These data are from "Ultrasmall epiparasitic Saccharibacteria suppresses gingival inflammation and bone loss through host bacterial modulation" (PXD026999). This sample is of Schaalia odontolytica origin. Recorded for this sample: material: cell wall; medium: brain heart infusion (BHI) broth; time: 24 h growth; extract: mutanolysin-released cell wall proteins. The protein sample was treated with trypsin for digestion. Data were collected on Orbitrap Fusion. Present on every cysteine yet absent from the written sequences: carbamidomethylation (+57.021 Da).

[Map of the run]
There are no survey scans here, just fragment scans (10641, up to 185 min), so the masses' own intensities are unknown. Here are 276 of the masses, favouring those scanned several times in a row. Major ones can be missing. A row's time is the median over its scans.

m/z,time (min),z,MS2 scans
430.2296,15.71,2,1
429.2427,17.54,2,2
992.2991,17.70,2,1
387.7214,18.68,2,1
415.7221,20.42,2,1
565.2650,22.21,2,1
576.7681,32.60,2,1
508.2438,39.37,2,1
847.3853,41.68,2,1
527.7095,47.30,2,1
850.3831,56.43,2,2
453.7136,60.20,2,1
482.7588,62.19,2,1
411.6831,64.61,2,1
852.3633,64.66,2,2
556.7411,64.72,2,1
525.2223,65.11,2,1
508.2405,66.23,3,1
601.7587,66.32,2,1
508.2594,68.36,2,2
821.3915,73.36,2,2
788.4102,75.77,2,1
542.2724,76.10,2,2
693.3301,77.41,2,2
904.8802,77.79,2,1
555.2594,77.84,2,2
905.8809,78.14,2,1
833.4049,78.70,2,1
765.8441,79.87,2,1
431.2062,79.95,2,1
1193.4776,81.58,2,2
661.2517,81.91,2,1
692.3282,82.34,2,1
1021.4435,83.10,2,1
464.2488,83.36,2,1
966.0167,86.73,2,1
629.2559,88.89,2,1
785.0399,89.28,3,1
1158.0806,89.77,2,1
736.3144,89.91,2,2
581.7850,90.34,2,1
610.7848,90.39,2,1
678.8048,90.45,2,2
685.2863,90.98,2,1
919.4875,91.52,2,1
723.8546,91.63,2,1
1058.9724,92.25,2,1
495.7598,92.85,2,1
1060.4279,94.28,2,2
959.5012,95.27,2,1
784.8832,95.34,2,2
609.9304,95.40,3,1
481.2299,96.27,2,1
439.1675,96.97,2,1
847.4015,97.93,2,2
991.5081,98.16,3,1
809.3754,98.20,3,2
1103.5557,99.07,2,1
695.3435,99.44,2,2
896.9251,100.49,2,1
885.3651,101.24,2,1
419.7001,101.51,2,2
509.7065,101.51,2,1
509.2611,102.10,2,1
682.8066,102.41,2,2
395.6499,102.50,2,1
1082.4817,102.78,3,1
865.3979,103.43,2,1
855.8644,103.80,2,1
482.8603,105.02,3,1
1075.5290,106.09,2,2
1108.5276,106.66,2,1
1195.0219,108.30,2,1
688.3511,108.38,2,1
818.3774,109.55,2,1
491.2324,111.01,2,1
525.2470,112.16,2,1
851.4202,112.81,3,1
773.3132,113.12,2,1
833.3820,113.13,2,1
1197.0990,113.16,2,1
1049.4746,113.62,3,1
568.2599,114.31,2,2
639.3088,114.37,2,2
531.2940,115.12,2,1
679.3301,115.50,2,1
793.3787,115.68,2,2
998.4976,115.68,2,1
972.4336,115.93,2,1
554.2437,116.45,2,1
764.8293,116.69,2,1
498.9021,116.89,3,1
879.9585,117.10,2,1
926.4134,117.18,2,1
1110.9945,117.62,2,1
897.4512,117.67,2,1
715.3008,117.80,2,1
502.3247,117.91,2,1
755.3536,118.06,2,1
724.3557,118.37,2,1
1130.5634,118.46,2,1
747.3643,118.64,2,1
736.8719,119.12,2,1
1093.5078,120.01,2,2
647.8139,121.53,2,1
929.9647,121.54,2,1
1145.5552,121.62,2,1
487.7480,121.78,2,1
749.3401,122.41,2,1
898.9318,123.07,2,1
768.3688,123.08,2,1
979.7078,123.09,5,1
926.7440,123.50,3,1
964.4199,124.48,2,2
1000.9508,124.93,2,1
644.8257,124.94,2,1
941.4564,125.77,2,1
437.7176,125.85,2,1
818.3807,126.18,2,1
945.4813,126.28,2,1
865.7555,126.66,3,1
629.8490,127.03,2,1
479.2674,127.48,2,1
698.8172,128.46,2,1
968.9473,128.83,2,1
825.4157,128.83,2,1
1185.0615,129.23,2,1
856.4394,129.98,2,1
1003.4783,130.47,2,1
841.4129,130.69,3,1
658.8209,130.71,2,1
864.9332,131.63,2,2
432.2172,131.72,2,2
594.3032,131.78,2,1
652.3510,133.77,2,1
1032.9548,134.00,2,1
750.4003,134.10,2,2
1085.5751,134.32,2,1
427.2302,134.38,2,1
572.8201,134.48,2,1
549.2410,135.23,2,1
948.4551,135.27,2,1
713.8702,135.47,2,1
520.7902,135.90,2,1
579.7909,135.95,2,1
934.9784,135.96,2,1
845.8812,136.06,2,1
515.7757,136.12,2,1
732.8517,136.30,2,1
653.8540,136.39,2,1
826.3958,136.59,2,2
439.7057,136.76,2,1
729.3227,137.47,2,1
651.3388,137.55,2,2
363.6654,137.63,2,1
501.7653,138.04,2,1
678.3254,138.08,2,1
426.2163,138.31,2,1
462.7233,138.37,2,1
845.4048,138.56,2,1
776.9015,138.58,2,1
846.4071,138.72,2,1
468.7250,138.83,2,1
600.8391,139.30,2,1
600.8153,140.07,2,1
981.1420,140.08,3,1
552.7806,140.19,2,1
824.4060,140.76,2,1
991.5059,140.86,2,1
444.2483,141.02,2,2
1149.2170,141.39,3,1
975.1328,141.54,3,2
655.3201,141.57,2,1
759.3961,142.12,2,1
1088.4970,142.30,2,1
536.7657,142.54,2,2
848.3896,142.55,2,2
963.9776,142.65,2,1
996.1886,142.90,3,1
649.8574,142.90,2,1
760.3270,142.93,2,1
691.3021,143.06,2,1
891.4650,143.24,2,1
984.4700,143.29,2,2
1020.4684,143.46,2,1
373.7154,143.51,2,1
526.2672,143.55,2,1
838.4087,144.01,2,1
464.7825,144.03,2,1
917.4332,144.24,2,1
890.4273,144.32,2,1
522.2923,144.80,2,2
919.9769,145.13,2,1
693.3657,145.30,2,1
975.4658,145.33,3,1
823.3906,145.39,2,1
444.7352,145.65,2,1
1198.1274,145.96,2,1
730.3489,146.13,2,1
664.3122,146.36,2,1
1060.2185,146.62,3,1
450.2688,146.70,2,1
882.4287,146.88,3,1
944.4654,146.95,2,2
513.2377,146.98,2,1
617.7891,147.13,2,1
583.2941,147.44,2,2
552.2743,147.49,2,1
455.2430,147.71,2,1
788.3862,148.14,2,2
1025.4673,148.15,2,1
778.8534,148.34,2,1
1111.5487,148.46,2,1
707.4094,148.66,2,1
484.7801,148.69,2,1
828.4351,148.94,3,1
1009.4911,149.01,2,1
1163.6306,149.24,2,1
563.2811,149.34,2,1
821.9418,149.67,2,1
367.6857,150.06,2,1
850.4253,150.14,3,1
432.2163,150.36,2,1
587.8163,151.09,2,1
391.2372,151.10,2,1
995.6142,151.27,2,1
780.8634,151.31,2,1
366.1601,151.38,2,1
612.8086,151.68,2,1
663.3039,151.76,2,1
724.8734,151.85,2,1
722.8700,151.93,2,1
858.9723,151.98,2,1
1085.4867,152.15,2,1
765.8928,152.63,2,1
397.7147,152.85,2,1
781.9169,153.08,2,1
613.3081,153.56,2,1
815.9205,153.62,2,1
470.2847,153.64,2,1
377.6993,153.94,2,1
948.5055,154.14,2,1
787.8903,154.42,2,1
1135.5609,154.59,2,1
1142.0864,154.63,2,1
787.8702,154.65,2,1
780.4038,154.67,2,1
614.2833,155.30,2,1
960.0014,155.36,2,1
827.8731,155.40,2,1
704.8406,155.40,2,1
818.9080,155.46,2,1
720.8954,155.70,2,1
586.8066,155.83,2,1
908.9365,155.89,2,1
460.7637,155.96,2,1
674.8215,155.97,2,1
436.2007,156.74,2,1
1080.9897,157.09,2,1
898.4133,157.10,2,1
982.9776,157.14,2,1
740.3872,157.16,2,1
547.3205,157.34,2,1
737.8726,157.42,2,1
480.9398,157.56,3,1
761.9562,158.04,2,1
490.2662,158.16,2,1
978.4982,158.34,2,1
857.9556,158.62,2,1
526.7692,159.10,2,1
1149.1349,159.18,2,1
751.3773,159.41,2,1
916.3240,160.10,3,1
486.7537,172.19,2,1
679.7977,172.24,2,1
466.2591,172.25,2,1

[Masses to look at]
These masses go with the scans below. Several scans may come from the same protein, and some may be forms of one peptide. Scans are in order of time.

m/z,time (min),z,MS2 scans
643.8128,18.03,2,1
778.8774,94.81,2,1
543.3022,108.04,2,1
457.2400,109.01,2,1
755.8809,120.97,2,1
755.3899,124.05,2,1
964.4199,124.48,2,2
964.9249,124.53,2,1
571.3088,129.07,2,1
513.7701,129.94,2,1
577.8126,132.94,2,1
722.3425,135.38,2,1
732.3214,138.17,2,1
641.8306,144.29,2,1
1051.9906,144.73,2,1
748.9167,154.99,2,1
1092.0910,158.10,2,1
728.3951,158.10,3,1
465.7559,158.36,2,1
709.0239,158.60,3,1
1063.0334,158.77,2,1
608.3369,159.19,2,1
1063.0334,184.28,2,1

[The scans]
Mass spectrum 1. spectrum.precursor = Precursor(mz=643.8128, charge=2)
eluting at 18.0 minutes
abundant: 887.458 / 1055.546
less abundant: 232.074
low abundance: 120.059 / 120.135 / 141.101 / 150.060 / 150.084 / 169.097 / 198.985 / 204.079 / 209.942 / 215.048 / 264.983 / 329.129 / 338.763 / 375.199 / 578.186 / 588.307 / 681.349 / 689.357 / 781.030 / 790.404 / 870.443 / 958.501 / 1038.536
Top hit: ACPAPTTNVNNK [0.99]
Peak identities:
PA-28 internal 141.101
PA internal 169.097
a2 204.079
b2 232.074
b3 329.129
y3 375.199
y5 588.307
y6 689.357
y7 790.404
y8 887.458
y9 958.501
y10 1055.546

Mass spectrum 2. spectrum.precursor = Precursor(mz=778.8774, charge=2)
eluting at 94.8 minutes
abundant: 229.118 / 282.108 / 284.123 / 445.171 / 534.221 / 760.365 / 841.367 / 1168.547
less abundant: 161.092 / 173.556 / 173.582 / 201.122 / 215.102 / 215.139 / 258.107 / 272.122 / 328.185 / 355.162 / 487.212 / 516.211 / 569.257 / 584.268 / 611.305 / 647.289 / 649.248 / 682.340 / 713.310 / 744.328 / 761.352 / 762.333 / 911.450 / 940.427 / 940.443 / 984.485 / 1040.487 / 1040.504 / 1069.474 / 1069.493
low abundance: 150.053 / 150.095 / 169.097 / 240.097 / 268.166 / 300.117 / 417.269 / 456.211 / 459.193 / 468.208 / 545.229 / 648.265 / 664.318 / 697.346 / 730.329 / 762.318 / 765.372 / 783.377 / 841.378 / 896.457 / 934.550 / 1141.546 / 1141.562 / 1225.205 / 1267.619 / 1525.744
Top hit: VDLPADATQEQVEAA [0.99]
Peak identities:
y2 161.092
b2 215.102
ADA internal 258.107
y3-18 272.122
PAD internal 284.123
b3 328.185
PADA internal 355.162
PADAT internal 456.211
TQEQ internal 487.212
PADATQ internal 584.268
b6 611.305
b7 682.340
b8-18 765.372
b8 783.377
b9 911.450
b10 1040.487
b11 1168.547
b12 1267.619

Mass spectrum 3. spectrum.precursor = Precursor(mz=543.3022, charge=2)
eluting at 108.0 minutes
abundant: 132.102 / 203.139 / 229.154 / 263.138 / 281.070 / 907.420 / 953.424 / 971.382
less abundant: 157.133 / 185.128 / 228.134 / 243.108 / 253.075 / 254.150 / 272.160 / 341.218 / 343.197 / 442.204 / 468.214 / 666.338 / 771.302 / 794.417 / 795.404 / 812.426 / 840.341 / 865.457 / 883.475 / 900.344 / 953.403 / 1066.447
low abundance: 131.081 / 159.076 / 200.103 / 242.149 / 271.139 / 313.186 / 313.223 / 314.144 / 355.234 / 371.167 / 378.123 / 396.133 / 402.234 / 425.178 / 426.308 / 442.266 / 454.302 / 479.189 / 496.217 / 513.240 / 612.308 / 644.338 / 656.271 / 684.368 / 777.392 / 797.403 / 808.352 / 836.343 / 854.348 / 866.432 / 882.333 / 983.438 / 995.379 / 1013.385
Top hit: ASLAVNQAGAAL [0.99]
Peak identities:
a2 131.081
y1 132.102
b2 159.076
y2-18 185.128
AGA internal 200.103
y2 203.139
b3-18 254.150
AGAA internal 271.139
b3 272.160
y4-18 313.186
NQA internal 314.144
b4 343.197
NQAG internal 371.167
y5 402.234
b5 442.266
y7 644.338
b7 684.368
b9-18 794.417
b9-17 795.404
b9 812.426
b10-18 865.457
b10-17 866.432

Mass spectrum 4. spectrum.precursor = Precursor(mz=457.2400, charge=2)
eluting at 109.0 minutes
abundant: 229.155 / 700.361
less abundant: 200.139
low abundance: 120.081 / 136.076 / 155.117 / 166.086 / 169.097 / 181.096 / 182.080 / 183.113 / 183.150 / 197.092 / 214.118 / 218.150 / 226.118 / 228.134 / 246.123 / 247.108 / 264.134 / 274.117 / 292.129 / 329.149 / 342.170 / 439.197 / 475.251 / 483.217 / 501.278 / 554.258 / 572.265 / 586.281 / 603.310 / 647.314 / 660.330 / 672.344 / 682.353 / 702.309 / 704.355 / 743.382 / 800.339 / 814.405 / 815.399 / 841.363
Top hit: VNPQGAEAK [0.99]
Peak identities:
b2-17 197.092
y2-18 200.139
b2 214.118
y2 218.150
y7-17^2+ 342.170
y5 475.251
PQGAE internal 483.217
PQGAEA internal 554.258
y6-17 586.281
y6 603.310
y7-18 682.353
y7 700.361
y8 814.405

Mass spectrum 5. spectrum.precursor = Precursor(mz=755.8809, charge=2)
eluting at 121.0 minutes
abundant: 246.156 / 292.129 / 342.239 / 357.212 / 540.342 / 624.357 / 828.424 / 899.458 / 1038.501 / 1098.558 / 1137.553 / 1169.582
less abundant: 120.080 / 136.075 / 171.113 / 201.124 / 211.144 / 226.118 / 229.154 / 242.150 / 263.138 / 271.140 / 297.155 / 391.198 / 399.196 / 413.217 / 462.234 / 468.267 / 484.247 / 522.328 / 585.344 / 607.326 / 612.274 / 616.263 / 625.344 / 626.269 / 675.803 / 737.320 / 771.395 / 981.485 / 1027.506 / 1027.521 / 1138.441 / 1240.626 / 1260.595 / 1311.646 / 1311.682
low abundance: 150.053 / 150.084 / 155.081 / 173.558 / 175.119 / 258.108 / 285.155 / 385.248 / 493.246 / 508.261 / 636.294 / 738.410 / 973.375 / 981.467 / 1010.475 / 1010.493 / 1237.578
Top hit: AQAAAAQAGPAIEN[Deamidated]AR [0.98]
Peak identities:
y1 175.119
AGP internal 226.118
y2 246.156
b3 271.140
AAAA internal 285.155
AGPA internal 297.155
b5 413.217
b6 484.247
y7 771.395
y8 828.424
y9 899.458
y10-17 1010.493
y10 1027.521
y11 1098.558
y12 1169.582
y13 1240.626
y14 1311.682

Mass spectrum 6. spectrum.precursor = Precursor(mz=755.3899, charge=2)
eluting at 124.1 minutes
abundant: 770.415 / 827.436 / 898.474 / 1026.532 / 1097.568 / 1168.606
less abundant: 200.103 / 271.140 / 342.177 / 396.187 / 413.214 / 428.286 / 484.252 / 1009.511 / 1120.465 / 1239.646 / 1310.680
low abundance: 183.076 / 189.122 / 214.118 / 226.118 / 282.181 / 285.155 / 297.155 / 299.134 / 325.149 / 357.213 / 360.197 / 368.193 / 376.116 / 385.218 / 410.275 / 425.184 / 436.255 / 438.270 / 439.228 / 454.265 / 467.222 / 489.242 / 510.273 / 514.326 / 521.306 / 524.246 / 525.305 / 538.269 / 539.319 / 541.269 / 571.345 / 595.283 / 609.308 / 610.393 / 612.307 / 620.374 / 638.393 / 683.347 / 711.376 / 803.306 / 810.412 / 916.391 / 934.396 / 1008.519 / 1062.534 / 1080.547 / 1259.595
Relative to scan 5, this peptide measures about 0.98 Da lighter. Shared peaks include scan 5's b3, b5 and b6. Shifted by that mass: that scan's y7 to 770.415, y8 to 827.436, y9 to 898.474, y10 to 1026.532, y11 to 1097.568.
Top hit: AQAAAAQAGPAIENAR [0.99]
Peak identities:
b2-17 183.076
b2 200.103
AAA internal 214.118
AGP internal 226.118
b3 271.140
PAI internal 282.181
AAAA internal 285.155
AGPA internal 297.155
b4-17 325.149
b4 342.177
y3 360.197
a5 385.218
b5-17 396.187
b5 413.214
b6-17 467.222
b6 484.252
y4 489.242
b7-17 595.283
b7 612.307
b8 683.347
y7 770.415
y8-17 810.412
y8 827.436
y9 898.474
y10-18 1008.519
y10-17 1009.511
y10 1026.532
y11-17 1080.547
y11 1097.568
y12 1168.606
y13 1239.646
y14 1310.680

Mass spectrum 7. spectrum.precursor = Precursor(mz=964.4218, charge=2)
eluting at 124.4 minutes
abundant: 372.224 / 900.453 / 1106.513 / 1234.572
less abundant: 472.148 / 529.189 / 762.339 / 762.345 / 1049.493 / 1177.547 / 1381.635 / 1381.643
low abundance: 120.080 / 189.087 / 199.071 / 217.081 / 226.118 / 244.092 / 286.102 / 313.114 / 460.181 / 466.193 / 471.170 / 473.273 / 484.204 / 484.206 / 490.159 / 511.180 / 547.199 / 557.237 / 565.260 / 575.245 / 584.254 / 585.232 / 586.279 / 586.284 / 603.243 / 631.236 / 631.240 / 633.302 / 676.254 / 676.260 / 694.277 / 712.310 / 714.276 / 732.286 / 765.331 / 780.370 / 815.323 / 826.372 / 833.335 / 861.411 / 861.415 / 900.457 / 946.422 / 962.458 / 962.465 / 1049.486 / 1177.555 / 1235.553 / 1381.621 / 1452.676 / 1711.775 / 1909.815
Top hit: DTSN[Deamidated]GAFGAGSTVECTPQK [0.98]
Peak identities:
immonium F 120.080
a2 189.087
b2-18 199.071
b2 217.081
PQ internal 226.118
N[Deamidated]GA internal 244.092
b3-18 286.102
y3 372.224
y4 473.273
b6-18 529.189
b6 547.199
y5 633.302
b7-18 676.260
y6 762.345
y7 861.415
y8 962.458
y9 1049.493
y10 1106.513
y11 1177.555
y12 1234.572
y13 1381.643
y14 1452.676
y17 1711.775

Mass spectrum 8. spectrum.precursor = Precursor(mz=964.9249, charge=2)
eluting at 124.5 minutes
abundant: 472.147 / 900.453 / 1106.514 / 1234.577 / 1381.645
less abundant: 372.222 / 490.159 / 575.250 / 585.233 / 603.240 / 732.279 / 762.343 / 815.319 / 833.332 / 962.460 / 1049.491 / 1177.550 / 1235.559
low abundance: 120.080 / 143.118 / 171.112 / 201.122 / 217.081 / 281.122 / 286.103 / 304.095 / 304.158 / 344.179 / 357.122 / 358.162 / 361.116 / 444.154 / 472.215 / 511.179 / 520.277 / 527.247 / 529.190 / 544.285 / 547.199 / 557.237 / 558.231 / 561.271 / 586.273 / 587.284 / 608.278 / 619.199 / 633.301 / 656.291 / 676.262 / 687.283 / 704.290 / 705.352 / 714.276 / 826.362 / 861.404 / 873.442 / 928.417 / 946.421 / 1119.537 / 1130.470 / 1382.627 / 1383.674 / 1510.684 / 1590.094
Top hit: DTSN[Deamidated]GAFGAGSTVECTPQK as its M+1 isotope [0.90]
Peak identities:
immonium F 120.080
TV internal 201.122
b2 217.081
b3-18 286.103
y3 372.222
b6-18 529.190
b6 547.199
y5 633.301
b7-18 676.262
y6 762.343
y7 861.404
y8 962.460
y9 1049.491
y10 1106.514
y11 1177.550
y12 1234.577
y13 1381.645

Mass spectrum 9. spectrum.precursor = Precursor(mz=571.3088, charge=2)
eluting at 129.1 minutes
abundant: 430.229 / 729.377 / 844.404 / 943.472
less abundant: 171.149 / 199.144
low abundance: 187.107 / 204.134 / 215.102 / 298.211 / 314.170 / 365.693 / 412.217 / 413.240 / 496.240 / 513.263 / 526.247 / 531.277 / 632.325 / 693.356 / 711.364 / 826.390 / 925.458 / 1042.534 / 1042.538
Top hit: VVVDPTTPEGK [0.99]
Peak identities:
a2 171.149
y2-17 187.107
b2 199.144
y2 204.134
VD internal 215.102
b3 298.211
VVD internal 314.170
y4-18 412.217
b4 413.240
y4 430.229
y5-18 513.263
PTTPE internal 526.247
y5 531.277
y6 632.325
y7-18 711.364
y7 729.377
y8-18 826.390
y8 844.404
y9-18 925.458
y9 943.472
y10 1042.538

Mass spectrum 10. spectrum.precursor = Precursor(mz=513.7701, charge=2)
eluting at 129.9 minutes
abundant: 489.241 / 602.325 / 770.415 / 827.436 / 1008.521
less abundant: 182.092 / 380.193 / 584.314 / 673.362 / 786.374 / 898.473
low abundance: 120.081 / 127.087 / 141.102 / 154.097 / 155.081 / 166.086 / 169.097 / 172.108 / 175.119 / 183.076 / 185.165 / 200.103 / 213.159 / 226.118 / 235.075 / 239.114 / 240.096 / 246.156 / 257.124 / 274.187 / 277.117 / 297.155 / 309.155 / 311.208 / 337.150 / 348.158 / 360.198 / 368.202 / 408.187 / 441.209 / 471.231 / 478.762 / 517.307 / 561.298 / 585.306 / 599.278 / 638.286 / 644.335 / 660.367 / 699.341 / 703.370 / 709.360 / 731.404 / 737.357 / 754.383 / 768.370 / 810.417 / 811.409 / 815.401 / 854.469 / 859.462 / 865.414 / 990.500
Compared with scan 6, this peptide measures about 483.24 Da lighter. The peaks in common include scan 6's y3, y4, y7, y8 and y9. Moved by the same mass: that scan's b8 to 200.103 (b2 here).
Top hit: QAGPAIENAR [0.99]
Peak identities:
GP-28 internal 127.087
PA-28 internal 141.102
GP internal 155.081
PA internal 169.097
a2 172.108
y1 175.119
b2-18 182.092
b2-17 183.076
b2 200.103
AGP internal 226.118
b3-18 239.114
b3-17 240.096
y2 246.156
b3 257.124
AGPA internal 297.155
b4-17 337.150
y3 360.198
b5-17 408.187
y4-18 471.231
y4 489.241
y5-18 584.314
y5 602.325
y6 673.362
y7 770.415
y8-17 810.417
y8 827.436
y9 898.473

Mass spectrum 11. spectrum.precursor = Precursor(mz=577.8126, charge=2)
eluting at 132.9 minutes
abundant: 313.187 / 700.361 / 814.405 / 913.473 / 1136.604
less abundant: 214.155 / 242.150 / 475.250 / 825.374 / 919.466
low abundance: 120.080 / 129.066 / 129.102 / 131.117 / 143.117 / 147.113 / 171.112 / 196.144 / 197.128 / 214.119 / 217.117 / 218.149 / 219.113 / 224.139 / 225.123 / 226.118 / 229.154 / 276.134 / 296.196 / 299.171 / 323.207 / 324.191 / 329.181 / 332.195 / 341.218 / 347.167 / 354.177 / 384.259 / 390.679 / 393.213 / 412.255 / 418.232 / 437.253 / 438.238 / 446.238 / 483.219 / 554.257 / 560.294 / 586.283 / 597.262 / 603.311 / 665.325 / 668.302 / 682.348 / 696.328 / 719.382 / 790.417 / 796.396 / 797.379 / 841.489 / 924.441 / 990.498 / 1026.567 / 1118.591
Relative to scan 4, the neutral mass is about 241.15 Da heavier. Shared peaks include scan 4's y2, y5, y6, y7 and y8.
Top hit: QLVNPQGAEAK [0.99]
Peak identities:
GA internal 129.066
y1-18 129.102
y1 147.113
VN internal 214.119
a2 214.155
y2 218.149
b2-18 224.139
b2-17 225.123
PQ internal 226.118
b2 242.150
b3-18 323.207
b3-17 324.191
y3-18 329.181
b3 341.218
PQGA internal 354.177
y4 418.232
b4-18 437.253
b4-17 438.238
y5 475.250
PQGAE internal 483.219
PQGAEA internal 554.257
y6-17 586.283
y6 603.311
y7-18 682.348
y7 700.361
b7-18 719.382
b8-18 790.417
y8-18 796.396
y8-17 797.379
y8 814.405
y9 913.473
b9-18 919.466
b10-18 990.498

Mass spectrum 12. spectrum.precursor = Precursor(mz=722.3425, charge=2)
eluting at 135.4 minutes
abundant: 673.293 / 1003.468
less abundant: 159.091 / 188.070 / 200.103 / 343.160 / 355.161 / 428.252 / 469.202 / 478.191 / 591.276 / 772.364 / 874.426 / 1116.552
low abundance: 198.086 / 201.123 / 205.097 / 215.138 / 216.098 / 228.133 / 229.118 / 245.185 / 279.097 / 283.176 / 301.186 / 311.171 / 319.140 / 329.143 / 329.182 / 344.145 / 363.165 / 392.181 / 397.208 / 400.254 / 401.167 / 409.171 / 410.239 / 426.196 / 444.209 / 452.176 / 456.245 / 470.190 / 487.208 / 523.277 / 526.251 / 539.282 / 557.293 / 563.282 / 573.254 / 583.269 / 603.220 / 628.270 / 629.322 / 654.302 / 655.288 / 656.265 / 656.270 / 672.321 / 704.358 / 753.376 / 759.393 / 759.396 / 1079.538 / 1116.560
Top hit: GASIVDEVPAGENW [0.98]
Peak identities:
immonium W 159.091
b3-18 198.086
y1 205.097
b3 216.098
a4 301.186
b4-18 311.171
y2 319.140
b4 329.182
VDE internal 344.145
PAGE internal 355.161
EVPA internal 397.208
a5 400.254
b5-18 410.239
b5 428.252
PAGEN internal 469.202
y6-18 655.288
y6-17 656.270
b7 672.321
y6 673.293
b8-18 753.376
y7 772.364

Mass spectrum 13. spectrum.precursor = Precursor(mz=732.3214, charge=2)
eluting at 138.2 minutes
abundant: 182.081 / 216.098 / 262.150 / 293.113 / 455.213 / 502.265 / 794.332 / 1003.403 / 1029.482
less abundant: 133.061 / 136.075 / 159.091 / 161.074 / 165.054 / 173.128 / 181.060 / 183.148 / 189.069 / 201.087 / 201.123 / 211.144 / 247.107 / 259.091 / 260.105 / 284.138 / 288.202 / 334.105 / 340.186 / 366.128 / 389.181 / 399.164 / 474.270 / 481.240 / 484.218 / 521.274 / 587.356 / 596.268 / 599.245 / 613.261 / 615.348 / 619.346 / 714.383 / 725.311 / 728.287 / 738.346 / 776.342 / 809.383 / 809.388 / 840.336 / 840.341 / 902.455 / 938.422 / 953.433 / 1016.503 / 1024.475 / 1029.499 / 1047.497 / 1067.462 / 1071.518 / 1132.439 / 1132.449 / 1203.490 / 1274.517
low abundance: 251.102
Top hit: SQPIEDPWAEEY [0.80] or other [0.20]
Peak identities:
immonium Y 136.075
immonium W 159.091
y1 182.081
b2 216.098
y2-18 293.113
y6 794.332
b8 953.433
b9 1024.475

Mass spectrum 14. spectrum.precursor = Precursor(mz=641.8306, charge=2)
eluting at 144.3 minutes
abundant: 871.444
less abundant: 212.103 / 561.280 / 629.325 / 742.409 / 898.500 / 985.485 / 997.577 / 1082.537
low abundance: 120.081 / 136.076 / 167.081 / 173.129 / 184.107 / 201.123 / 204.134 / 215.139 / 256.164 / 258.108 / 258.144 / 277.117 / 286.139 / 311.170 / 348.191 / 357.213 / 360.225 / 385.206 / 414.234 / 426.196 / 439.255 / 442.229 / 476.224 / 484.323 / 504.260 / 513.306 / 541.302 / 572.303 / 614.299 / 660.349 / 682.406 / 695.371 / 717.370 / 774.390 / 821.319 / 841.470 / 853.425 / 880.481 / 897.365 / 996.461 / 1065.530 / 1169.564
Top hit: LSPNPGGVGPMTR [0.99]
Peak identities:
a2 173.129
PN-28 internal 184.107
b2 201.123
PN internal 212.103
PGGV internal 311.170
y4 504.260
y5 561.280
y6 660.349
y7 717.370
y8 774.390
y9-18 853.425
y9 871.444
y10 985.485
y11 1082.537
y12 1169.564

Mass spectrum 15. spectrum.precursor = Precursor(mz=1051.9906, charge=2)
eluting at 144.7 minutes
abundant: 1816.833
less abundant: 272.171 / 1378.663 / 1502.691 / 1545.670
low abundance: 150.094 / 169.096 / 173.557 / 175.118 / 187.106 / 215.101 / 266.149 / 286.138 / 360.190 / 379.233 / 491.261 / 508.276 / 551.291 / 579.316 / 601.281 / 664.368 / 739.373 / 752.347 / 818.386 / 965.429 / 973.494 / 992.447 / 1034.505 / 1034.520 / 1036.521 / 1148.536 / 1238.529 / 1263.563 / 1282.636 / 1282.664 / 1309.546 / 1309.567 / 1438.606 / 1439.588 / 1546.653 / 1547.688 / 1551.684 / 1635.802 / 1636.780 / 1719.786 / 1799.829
Top hit: VSEGDLPAADGVTWNEAESR [0.90]
Peak identities:
b2-18 169.096
y1 175.118
b2 187.106
b6 601.281
y8 992.447
y10 1148.536
y11 1263.563
y14 1502.691

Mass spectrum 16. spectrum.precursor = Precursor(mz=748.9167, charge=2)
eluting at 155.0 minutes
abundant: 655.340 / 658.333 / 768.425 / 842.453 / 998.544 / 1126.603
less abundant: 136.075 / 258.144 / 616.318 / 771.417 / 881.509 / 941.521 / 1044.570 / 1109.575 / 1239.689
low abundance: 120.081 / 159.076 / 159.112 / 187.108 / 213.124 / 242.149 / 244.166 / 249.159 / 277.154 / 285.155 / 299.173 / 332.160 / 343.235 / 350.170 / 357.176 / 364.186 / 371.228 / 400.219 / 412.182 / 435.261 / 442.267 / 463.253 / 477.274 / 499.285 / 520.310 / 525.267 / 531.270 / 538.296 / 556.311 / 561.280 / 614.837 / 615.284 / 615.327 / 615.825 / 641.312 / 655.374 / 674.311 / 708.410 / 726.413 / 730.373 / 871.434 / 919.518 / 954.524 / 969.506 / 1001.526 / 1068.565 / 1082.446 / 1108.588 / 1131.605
Top hit: TGVIQGVALPGMTPR [0.99]
Peak identities:
b2 159.076
IQ internal 242.149
b3 258.144
QGV internal 285.155
IQG internal 299.173
a4 343.235
b4 371.228
b5 499.285
b6-18 538.296
b6 556.311
y5 561.280
y6-17 641.312
b7 655.374
y6 658.333
b8 726.413
y7 771.417
y8 842.453
b10-17 919.518
y9 941.521
y10 998.544
y11-18 1108.588
y11-17 1109.575
y11 1126.603
y12 1239.689

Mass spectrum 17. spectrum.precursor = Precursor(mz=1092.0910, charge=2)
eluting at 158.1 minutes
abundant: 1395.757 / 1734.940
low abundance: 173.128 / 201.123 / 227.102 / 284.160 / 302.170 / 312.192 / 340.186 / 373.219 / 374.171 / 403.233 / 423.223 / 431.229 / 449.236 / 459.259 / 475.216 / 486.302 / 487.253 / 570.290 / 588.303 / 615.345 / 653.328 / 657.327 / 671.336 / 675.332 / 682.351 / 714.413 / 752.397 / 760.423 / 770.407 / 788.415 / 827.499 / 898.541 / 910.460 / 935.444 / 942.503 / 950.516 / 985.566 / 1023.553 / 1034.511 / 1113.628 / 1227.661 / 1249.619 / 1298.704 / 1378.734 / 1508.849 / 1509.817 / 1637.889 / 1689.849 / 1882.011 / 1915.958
Top hit: TVTFPEIPANQSAIVEIPTR [0.99]
Peak identities:
a2 173.128
b2 201.123
PE internal 227.102
b3-18 284.160
b3 302.170
IPT internal 312.192
PEI internal 340.186
y3 373.219
FPE internal 374.171
b4-18 431.229
b4 449.236
TFPE internal 475.216
y4 486.302
FPEI internal 487.253
y5 615.345
b6-18 657.327
b6 675.332
y6 714.413
a7 760.423
b7-18 770.407
b7 788.415
y7 827.499
y8 898.541
y9 985.566
y10 1113.628
y11 1227.661
y12 1298.704
y13-17 1378.734
y13 1395.757
y14 1508.849
y15 1637.889
y16 1734.940
y17 1882.011

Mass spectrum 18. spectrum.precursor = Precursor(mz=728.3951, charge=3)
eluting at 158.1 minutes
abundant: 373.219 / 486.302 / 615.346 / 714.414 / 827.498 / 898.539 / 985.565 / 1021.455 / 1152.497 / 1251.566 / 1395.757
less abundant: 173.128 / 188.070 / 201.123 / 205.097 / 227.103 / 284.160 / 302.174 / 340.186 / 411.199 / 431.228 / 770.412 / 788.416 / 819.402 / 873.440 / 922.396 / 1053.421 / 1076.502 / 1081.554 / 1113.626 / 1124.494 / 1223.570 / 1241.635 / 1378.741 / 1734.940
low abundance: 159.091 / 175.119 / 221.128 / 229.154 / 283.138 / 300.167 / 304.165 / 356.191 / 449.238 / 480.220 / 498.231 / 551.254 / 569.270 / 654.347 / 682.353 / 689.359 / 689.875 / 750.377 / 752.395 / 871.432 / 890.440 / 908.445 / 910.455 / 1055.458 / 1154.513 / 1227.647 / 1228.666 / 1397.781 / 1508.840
Same neutral mass as scan 17, at another charge and at about the same time. Shared peaks include that scan's y6, y7, y8, y9, y10, y13, y14 and y16.
Top hit: TVTFPEIPANQSAIVEIPTR [0.99]
Peak identities:
a2 173.128
y1 175.119
b2 201.123
PE internal 227.103
PAN internal 283.138
b3-18 284.160
b3 302.174
PEI internal 340.186
y3-17 356.191
y3 373.219
PANQ internal 411.199
b4-18 431.228
b4 449.238
y4 486.302
PANQS internal 498.231
PANQSA internal 569.270
y5 615.346
y13-17^2+ 689.875
y6 714.414
b7-18 770.412
b7 788.416
y7 827.498
y8 898.539
y9 985.565
y10 1113.626
y13-17 1378.741
y13 1395.757
y14 1508.840
y16 1734.940

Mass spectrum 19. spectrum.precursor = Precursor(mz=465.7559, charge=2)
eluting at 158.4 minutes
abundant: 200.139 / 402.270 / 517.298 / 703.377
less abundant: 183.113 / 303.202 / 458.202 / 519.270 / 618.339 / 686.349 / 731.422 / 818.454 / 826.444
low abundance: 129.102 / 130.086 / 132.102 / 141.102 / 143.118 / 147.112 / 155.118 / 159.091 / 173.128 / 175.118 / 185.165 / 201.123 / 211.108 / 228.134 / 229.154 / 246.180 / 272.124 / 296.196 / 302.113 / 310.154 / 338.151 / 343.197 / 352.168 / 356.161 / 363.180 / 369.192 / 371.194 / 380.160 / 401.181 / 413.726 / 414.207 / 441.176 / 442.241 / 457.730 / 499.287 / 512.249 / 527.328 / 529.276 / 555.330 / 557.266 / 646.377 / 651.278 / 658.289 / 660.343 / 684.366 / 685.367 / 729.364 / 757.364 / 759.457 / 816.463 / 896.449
Top hit: NLWDVGVK [0.99]
Peak identities:
y1-18 129.102
y1-17 130.086
y1 147.112
immonium W 159.091
a2 200.139
b2-17 211.108
b2 228.134
y2-17 229.154
y2 246.180
DVG internal 272.124
WD internal 302.113
y3 303.202
DVGV internal 371.194
WDV internal 401.181
y4 402.270
WDVG internal 458.202
y5-18 499.287
y5 517.298
y6-18 685.367
y6-17 686.349
y6 703.377
y7 816.463

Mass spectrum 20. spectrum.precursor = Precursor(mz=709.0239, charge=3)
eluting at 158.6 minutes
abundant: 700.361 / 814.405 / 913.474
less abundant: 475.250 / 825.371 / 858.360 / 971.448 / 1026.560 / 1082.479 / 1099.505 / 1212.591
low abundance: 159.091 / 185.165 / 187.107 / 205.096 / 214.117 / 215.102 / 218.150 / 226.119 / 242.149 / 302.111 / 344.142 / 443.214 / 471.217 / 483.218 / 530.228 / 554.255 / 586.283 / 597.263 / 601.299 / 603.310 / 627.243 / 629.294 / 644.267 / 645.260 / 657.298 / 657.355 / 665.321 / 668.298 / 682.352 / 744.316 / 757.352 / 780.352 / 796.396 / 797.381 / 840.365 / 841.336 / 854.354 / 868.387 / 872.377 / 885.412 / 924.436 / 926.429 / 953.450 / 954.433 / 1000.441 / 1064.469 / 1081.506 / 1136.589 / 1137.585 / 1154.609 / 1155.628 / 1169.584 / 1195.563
Relative to scan 11, this peptide measures about 970.44 Da heavier. The peaks in common include scan 11's y2, y5, y6, y7, y8 and y9. Moved by the same mass: that scan's b2 to 1212.591 (b10 here).
Top hit: VDLDWDNLQLVNPQGAEAK [0.99]
Peak identities:
immonium W 159.091
a2 187.107
VN internal 214.117
b2 215.102
y2 218.150
PQ internal 226.119
LQ internal 242.149
DW internal 302.111
b4 443.214
DNLQ internal 471.217
y5 475.250
PQGAE internal 483.218
DLDW internal 530.228
PQGAEA internal 554.255
y6-17 586.283
a5 601.299
y6 603.310
b5 629.294
y7-18 682.352
y7 700.361
b6 744.316
y8-18 796.396
y8-17 797.381
y8 814.405
b7-17 841.336
b7 858.360
y9 913.474
b8 971.448
y10 1026.560
b9-17 1082.479
b9 1099.505
y11-17 1137.585
y11 1154.609
b10-17 1195.563
b10 1212.591

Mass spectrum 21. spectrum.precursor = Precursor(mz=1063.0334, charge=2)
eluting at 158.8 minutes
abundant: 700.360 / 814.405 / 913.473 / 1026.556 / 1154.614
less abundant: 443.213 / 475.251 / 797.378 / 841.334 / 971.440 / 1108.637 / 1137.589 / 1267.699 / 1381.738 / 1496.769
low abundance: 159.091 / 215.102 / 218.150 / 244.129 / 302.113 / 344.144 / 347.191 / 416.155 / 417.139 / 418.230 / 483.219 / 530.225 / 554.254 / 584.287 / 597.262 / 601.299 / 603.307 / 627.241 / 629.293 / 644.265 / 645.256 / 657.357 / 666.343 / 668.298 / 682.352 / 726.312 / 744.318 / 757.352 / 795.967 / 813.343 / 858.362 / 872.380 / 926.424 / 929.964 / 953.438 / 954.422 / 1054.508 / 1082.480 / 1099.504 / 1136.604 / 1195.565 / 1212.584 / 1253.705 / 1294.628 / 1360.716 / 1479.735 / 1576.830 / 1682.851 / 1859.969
Same neutral mass as scan 20, in a different charge state and at about the same time. The peaks in common include scan 20's y2, y5, y6, y7, y8, y9, y10 and y11.
Top hit: VDLDWDNLQLVNPQGAEAK [0.99]
Peak identities:
immonium W 159.091
b2 215.102
y2 218.150
DW internal 302.113
DLD internal 344.144
y3 347.191
WDN internal 416.155
DWD internal 417.139
y4 418.230
b4 443.213
y5 475.251
PQGAE internal 483.219
DLDW internal 530.225
PQGAEA internal 554.254
a5 601.299
y6 603.307
b5 629.293
y7-18 682.352
y7 700.360
b6-18 726.312
b6 744.318
y8-17 797.378
y8 814.405
b7-17 841.334
b7 858.362
y9 913.473
b8-18 953.438
b8-17 954.422
b8 971.440
y10 1026.556
p-17^2+ 1054.508
b9-17 1082.480
b9 1099.504
y11-18 1136.604
y11-17 1137.589
y11 1154.614
b10-17 1195.565
b10 1212.584
y12 1267.699
b11-17 1294.628
y13 1381.738
y14-17 1479.735
y14 1496.769
y15 1682.851

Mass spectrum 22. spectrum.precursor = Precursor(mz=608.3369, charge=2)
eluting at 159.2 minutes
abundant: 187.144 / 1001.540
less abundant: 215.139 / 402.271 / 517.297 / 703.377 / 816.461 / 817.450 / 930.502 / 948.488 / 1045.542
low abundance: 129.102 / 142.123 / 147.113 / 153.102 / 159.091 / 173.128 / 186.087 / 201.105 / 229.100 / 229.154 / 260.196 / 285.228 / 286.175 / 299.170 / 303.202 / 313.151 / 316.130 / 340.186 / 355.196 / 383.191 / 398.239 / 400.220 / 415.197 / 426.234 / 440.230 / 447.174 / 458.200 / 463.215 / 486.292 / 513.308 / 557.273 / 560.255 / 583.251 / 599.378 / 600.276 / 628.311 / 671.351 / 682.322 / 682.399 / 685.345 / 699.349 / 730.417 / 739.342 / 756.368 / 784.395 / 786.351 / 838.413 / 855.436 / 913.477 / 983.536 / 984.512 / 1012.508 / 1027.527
Against scan 19, the neutral mass is about 285.16 Da heavier. Shared peaks include that scan's y1, y3, y4, y5, y6 and y7. Moved by the same mass: scan 19's b2 to 513.308 (b5 here).
Top hit: TIANLWDVGVK [0.90]
Peak identities:
y1-18 129.102
y1 147.113
immonium W 159.091
AN internal 186.087
a2 187.144
b2 215.139
y2-17 229.154
b3 286.175
IAN internal 299.170
y3 303.202
b4-17 383.191
b4 400.220
y4 402.271
LWD internal 415.197
WDVG internal 458.200
b5 513.308
y5 517.297
y6 703.377
y7 816.461
b8 913.477
y8 930.502
y9-18 983.536
y9-17 984.512
y9 1001.540

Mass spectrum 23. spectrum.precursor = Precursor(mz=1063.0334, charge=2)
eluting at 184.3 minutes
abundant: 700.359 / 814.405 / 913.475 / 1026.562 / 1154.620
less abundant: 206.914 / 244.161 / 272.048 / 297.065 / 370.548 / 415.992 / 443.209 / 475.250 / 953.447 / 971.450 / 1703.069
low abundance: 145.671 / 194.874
The same precursor as scan 21, but 26 min later. Recurring here: scan 21's b4, b8, y5, y7, y8, y9, y10 and y11.
Top hit: VDLDWDNLQLVNPQGAEAK [0.90]
Peak identities:
b4 443.209
y5 475.250
y7 700.359
y8 814.405
y9 913.475
b8-18 953.447
b8 971.450
y10 1026.562
y11 1154.620

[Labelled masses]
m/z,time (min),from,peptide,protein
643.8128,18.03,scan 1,ACPAPTTNVNNK,Peptidase (A0A0V8RQV0)
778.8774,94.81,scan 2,VDLPADATQEQVEAA,folD
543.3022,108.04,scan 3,ASLAVNQAGAAL,Uncharacterized protein (A0A857A4U1)
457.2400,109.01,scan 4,VNPQGAEAK,Peptidase (A0A0V8RQV0)
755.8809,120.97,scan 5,AQAAAAQAGPAIEN[Deamidated]AR,Uncharacterized protein (A0A857A4U1)
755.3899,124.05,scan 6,AQAAAAQAGPAIENAR,Uncharacterized protein (A0A857A4U1)
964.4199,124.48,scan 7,DTSN[Deamidated]GAFGAGSTVECTPQK,Peptidase (A0A0V8RQV0)
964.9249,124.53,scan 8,DTSN[Deamidated]GAFGAGSTVECTPQK as its M+1 isotope,Peptidase (A0A0V8RQV0)
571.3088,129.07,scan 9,VVVDPTTPEGK,Peptidase (A0A0V8RQV0)
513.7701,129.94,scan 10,QAGPAIENAR,Uncharacterized protein (A0A857A4U1)
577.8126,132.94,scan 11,QLVNPQGAEAK,Peptidase (A0A0V8RQV0)
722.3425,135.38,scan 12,GASIVDEVPAGENW,Peptidase (A0A0V8RQV0)
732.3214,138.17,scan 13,SQPIEDPWAEEY (uncertain),"Uncharacterized protein (A0A857A4U1), if the peptide is right"
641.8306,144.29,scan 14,LSPNPGGVGPMTR,folD
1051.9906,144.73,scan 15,VSEGDLPAADGVTWNEAESR,Peptidase (A0A0V8RQV0)
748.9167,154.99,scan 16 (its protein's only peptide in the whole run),TGVIQGVALPGMTPR,PRTRC system protein E (A0A2I1HZL2) (rests on one peptide)
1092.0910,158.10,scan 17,TVTFPEIPANQSAIVEIPTR,Peptidase (A0A0V8RQV0)
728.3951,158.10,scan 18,TVTFPEIPANQSAIVEIPTR,Peptidase (A0A0V8RQV0)
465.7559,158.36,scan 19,NLWDVGVK,Peptidase (A0A0V8RQV0)
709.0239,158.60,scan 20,VDLDWDNLQLVNPQGAEAK,Peptidase (A0A0V8RQV0)
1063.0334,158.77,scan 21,VDLDWDNLQLVNPQGAEAK,Peptidase (A0A0V8RQV0)
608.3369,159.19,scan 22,TIANLWDVGVK,Peptidase (A0A0V8RQV0)
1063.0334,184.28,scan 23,VDLDWDNLQLVNPQGAEAK,Peptidase (A0A0V8RQV0)

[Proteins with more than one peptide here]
- Scans 1, 4, 7, 8, 9, 11, 12, 15, 17, 18, 19, 20, 21, 22 and 23: 11 peptides of Peptidase (APY09_08405, A0A0V8RQV0). These scans cover residues 40-81, 235-248, 265-275, 280-298, 300-319 and 428-447 of its 640 residues.
- Scans 2 and 14: 2 peptides of Bifunctional protein FolD (folD, A0A2X0VDM4). These scans cover residues 73-87 and 270-282 of its 302 residues.
- Scans 3, 5, 6 and 10: 3 peptides of Uncharacterized protein (FOC40_00710, A0A857A4U1). These scans cover residues 88-103 and 114-125 of its 217 residues. Scan 13 may belong here too.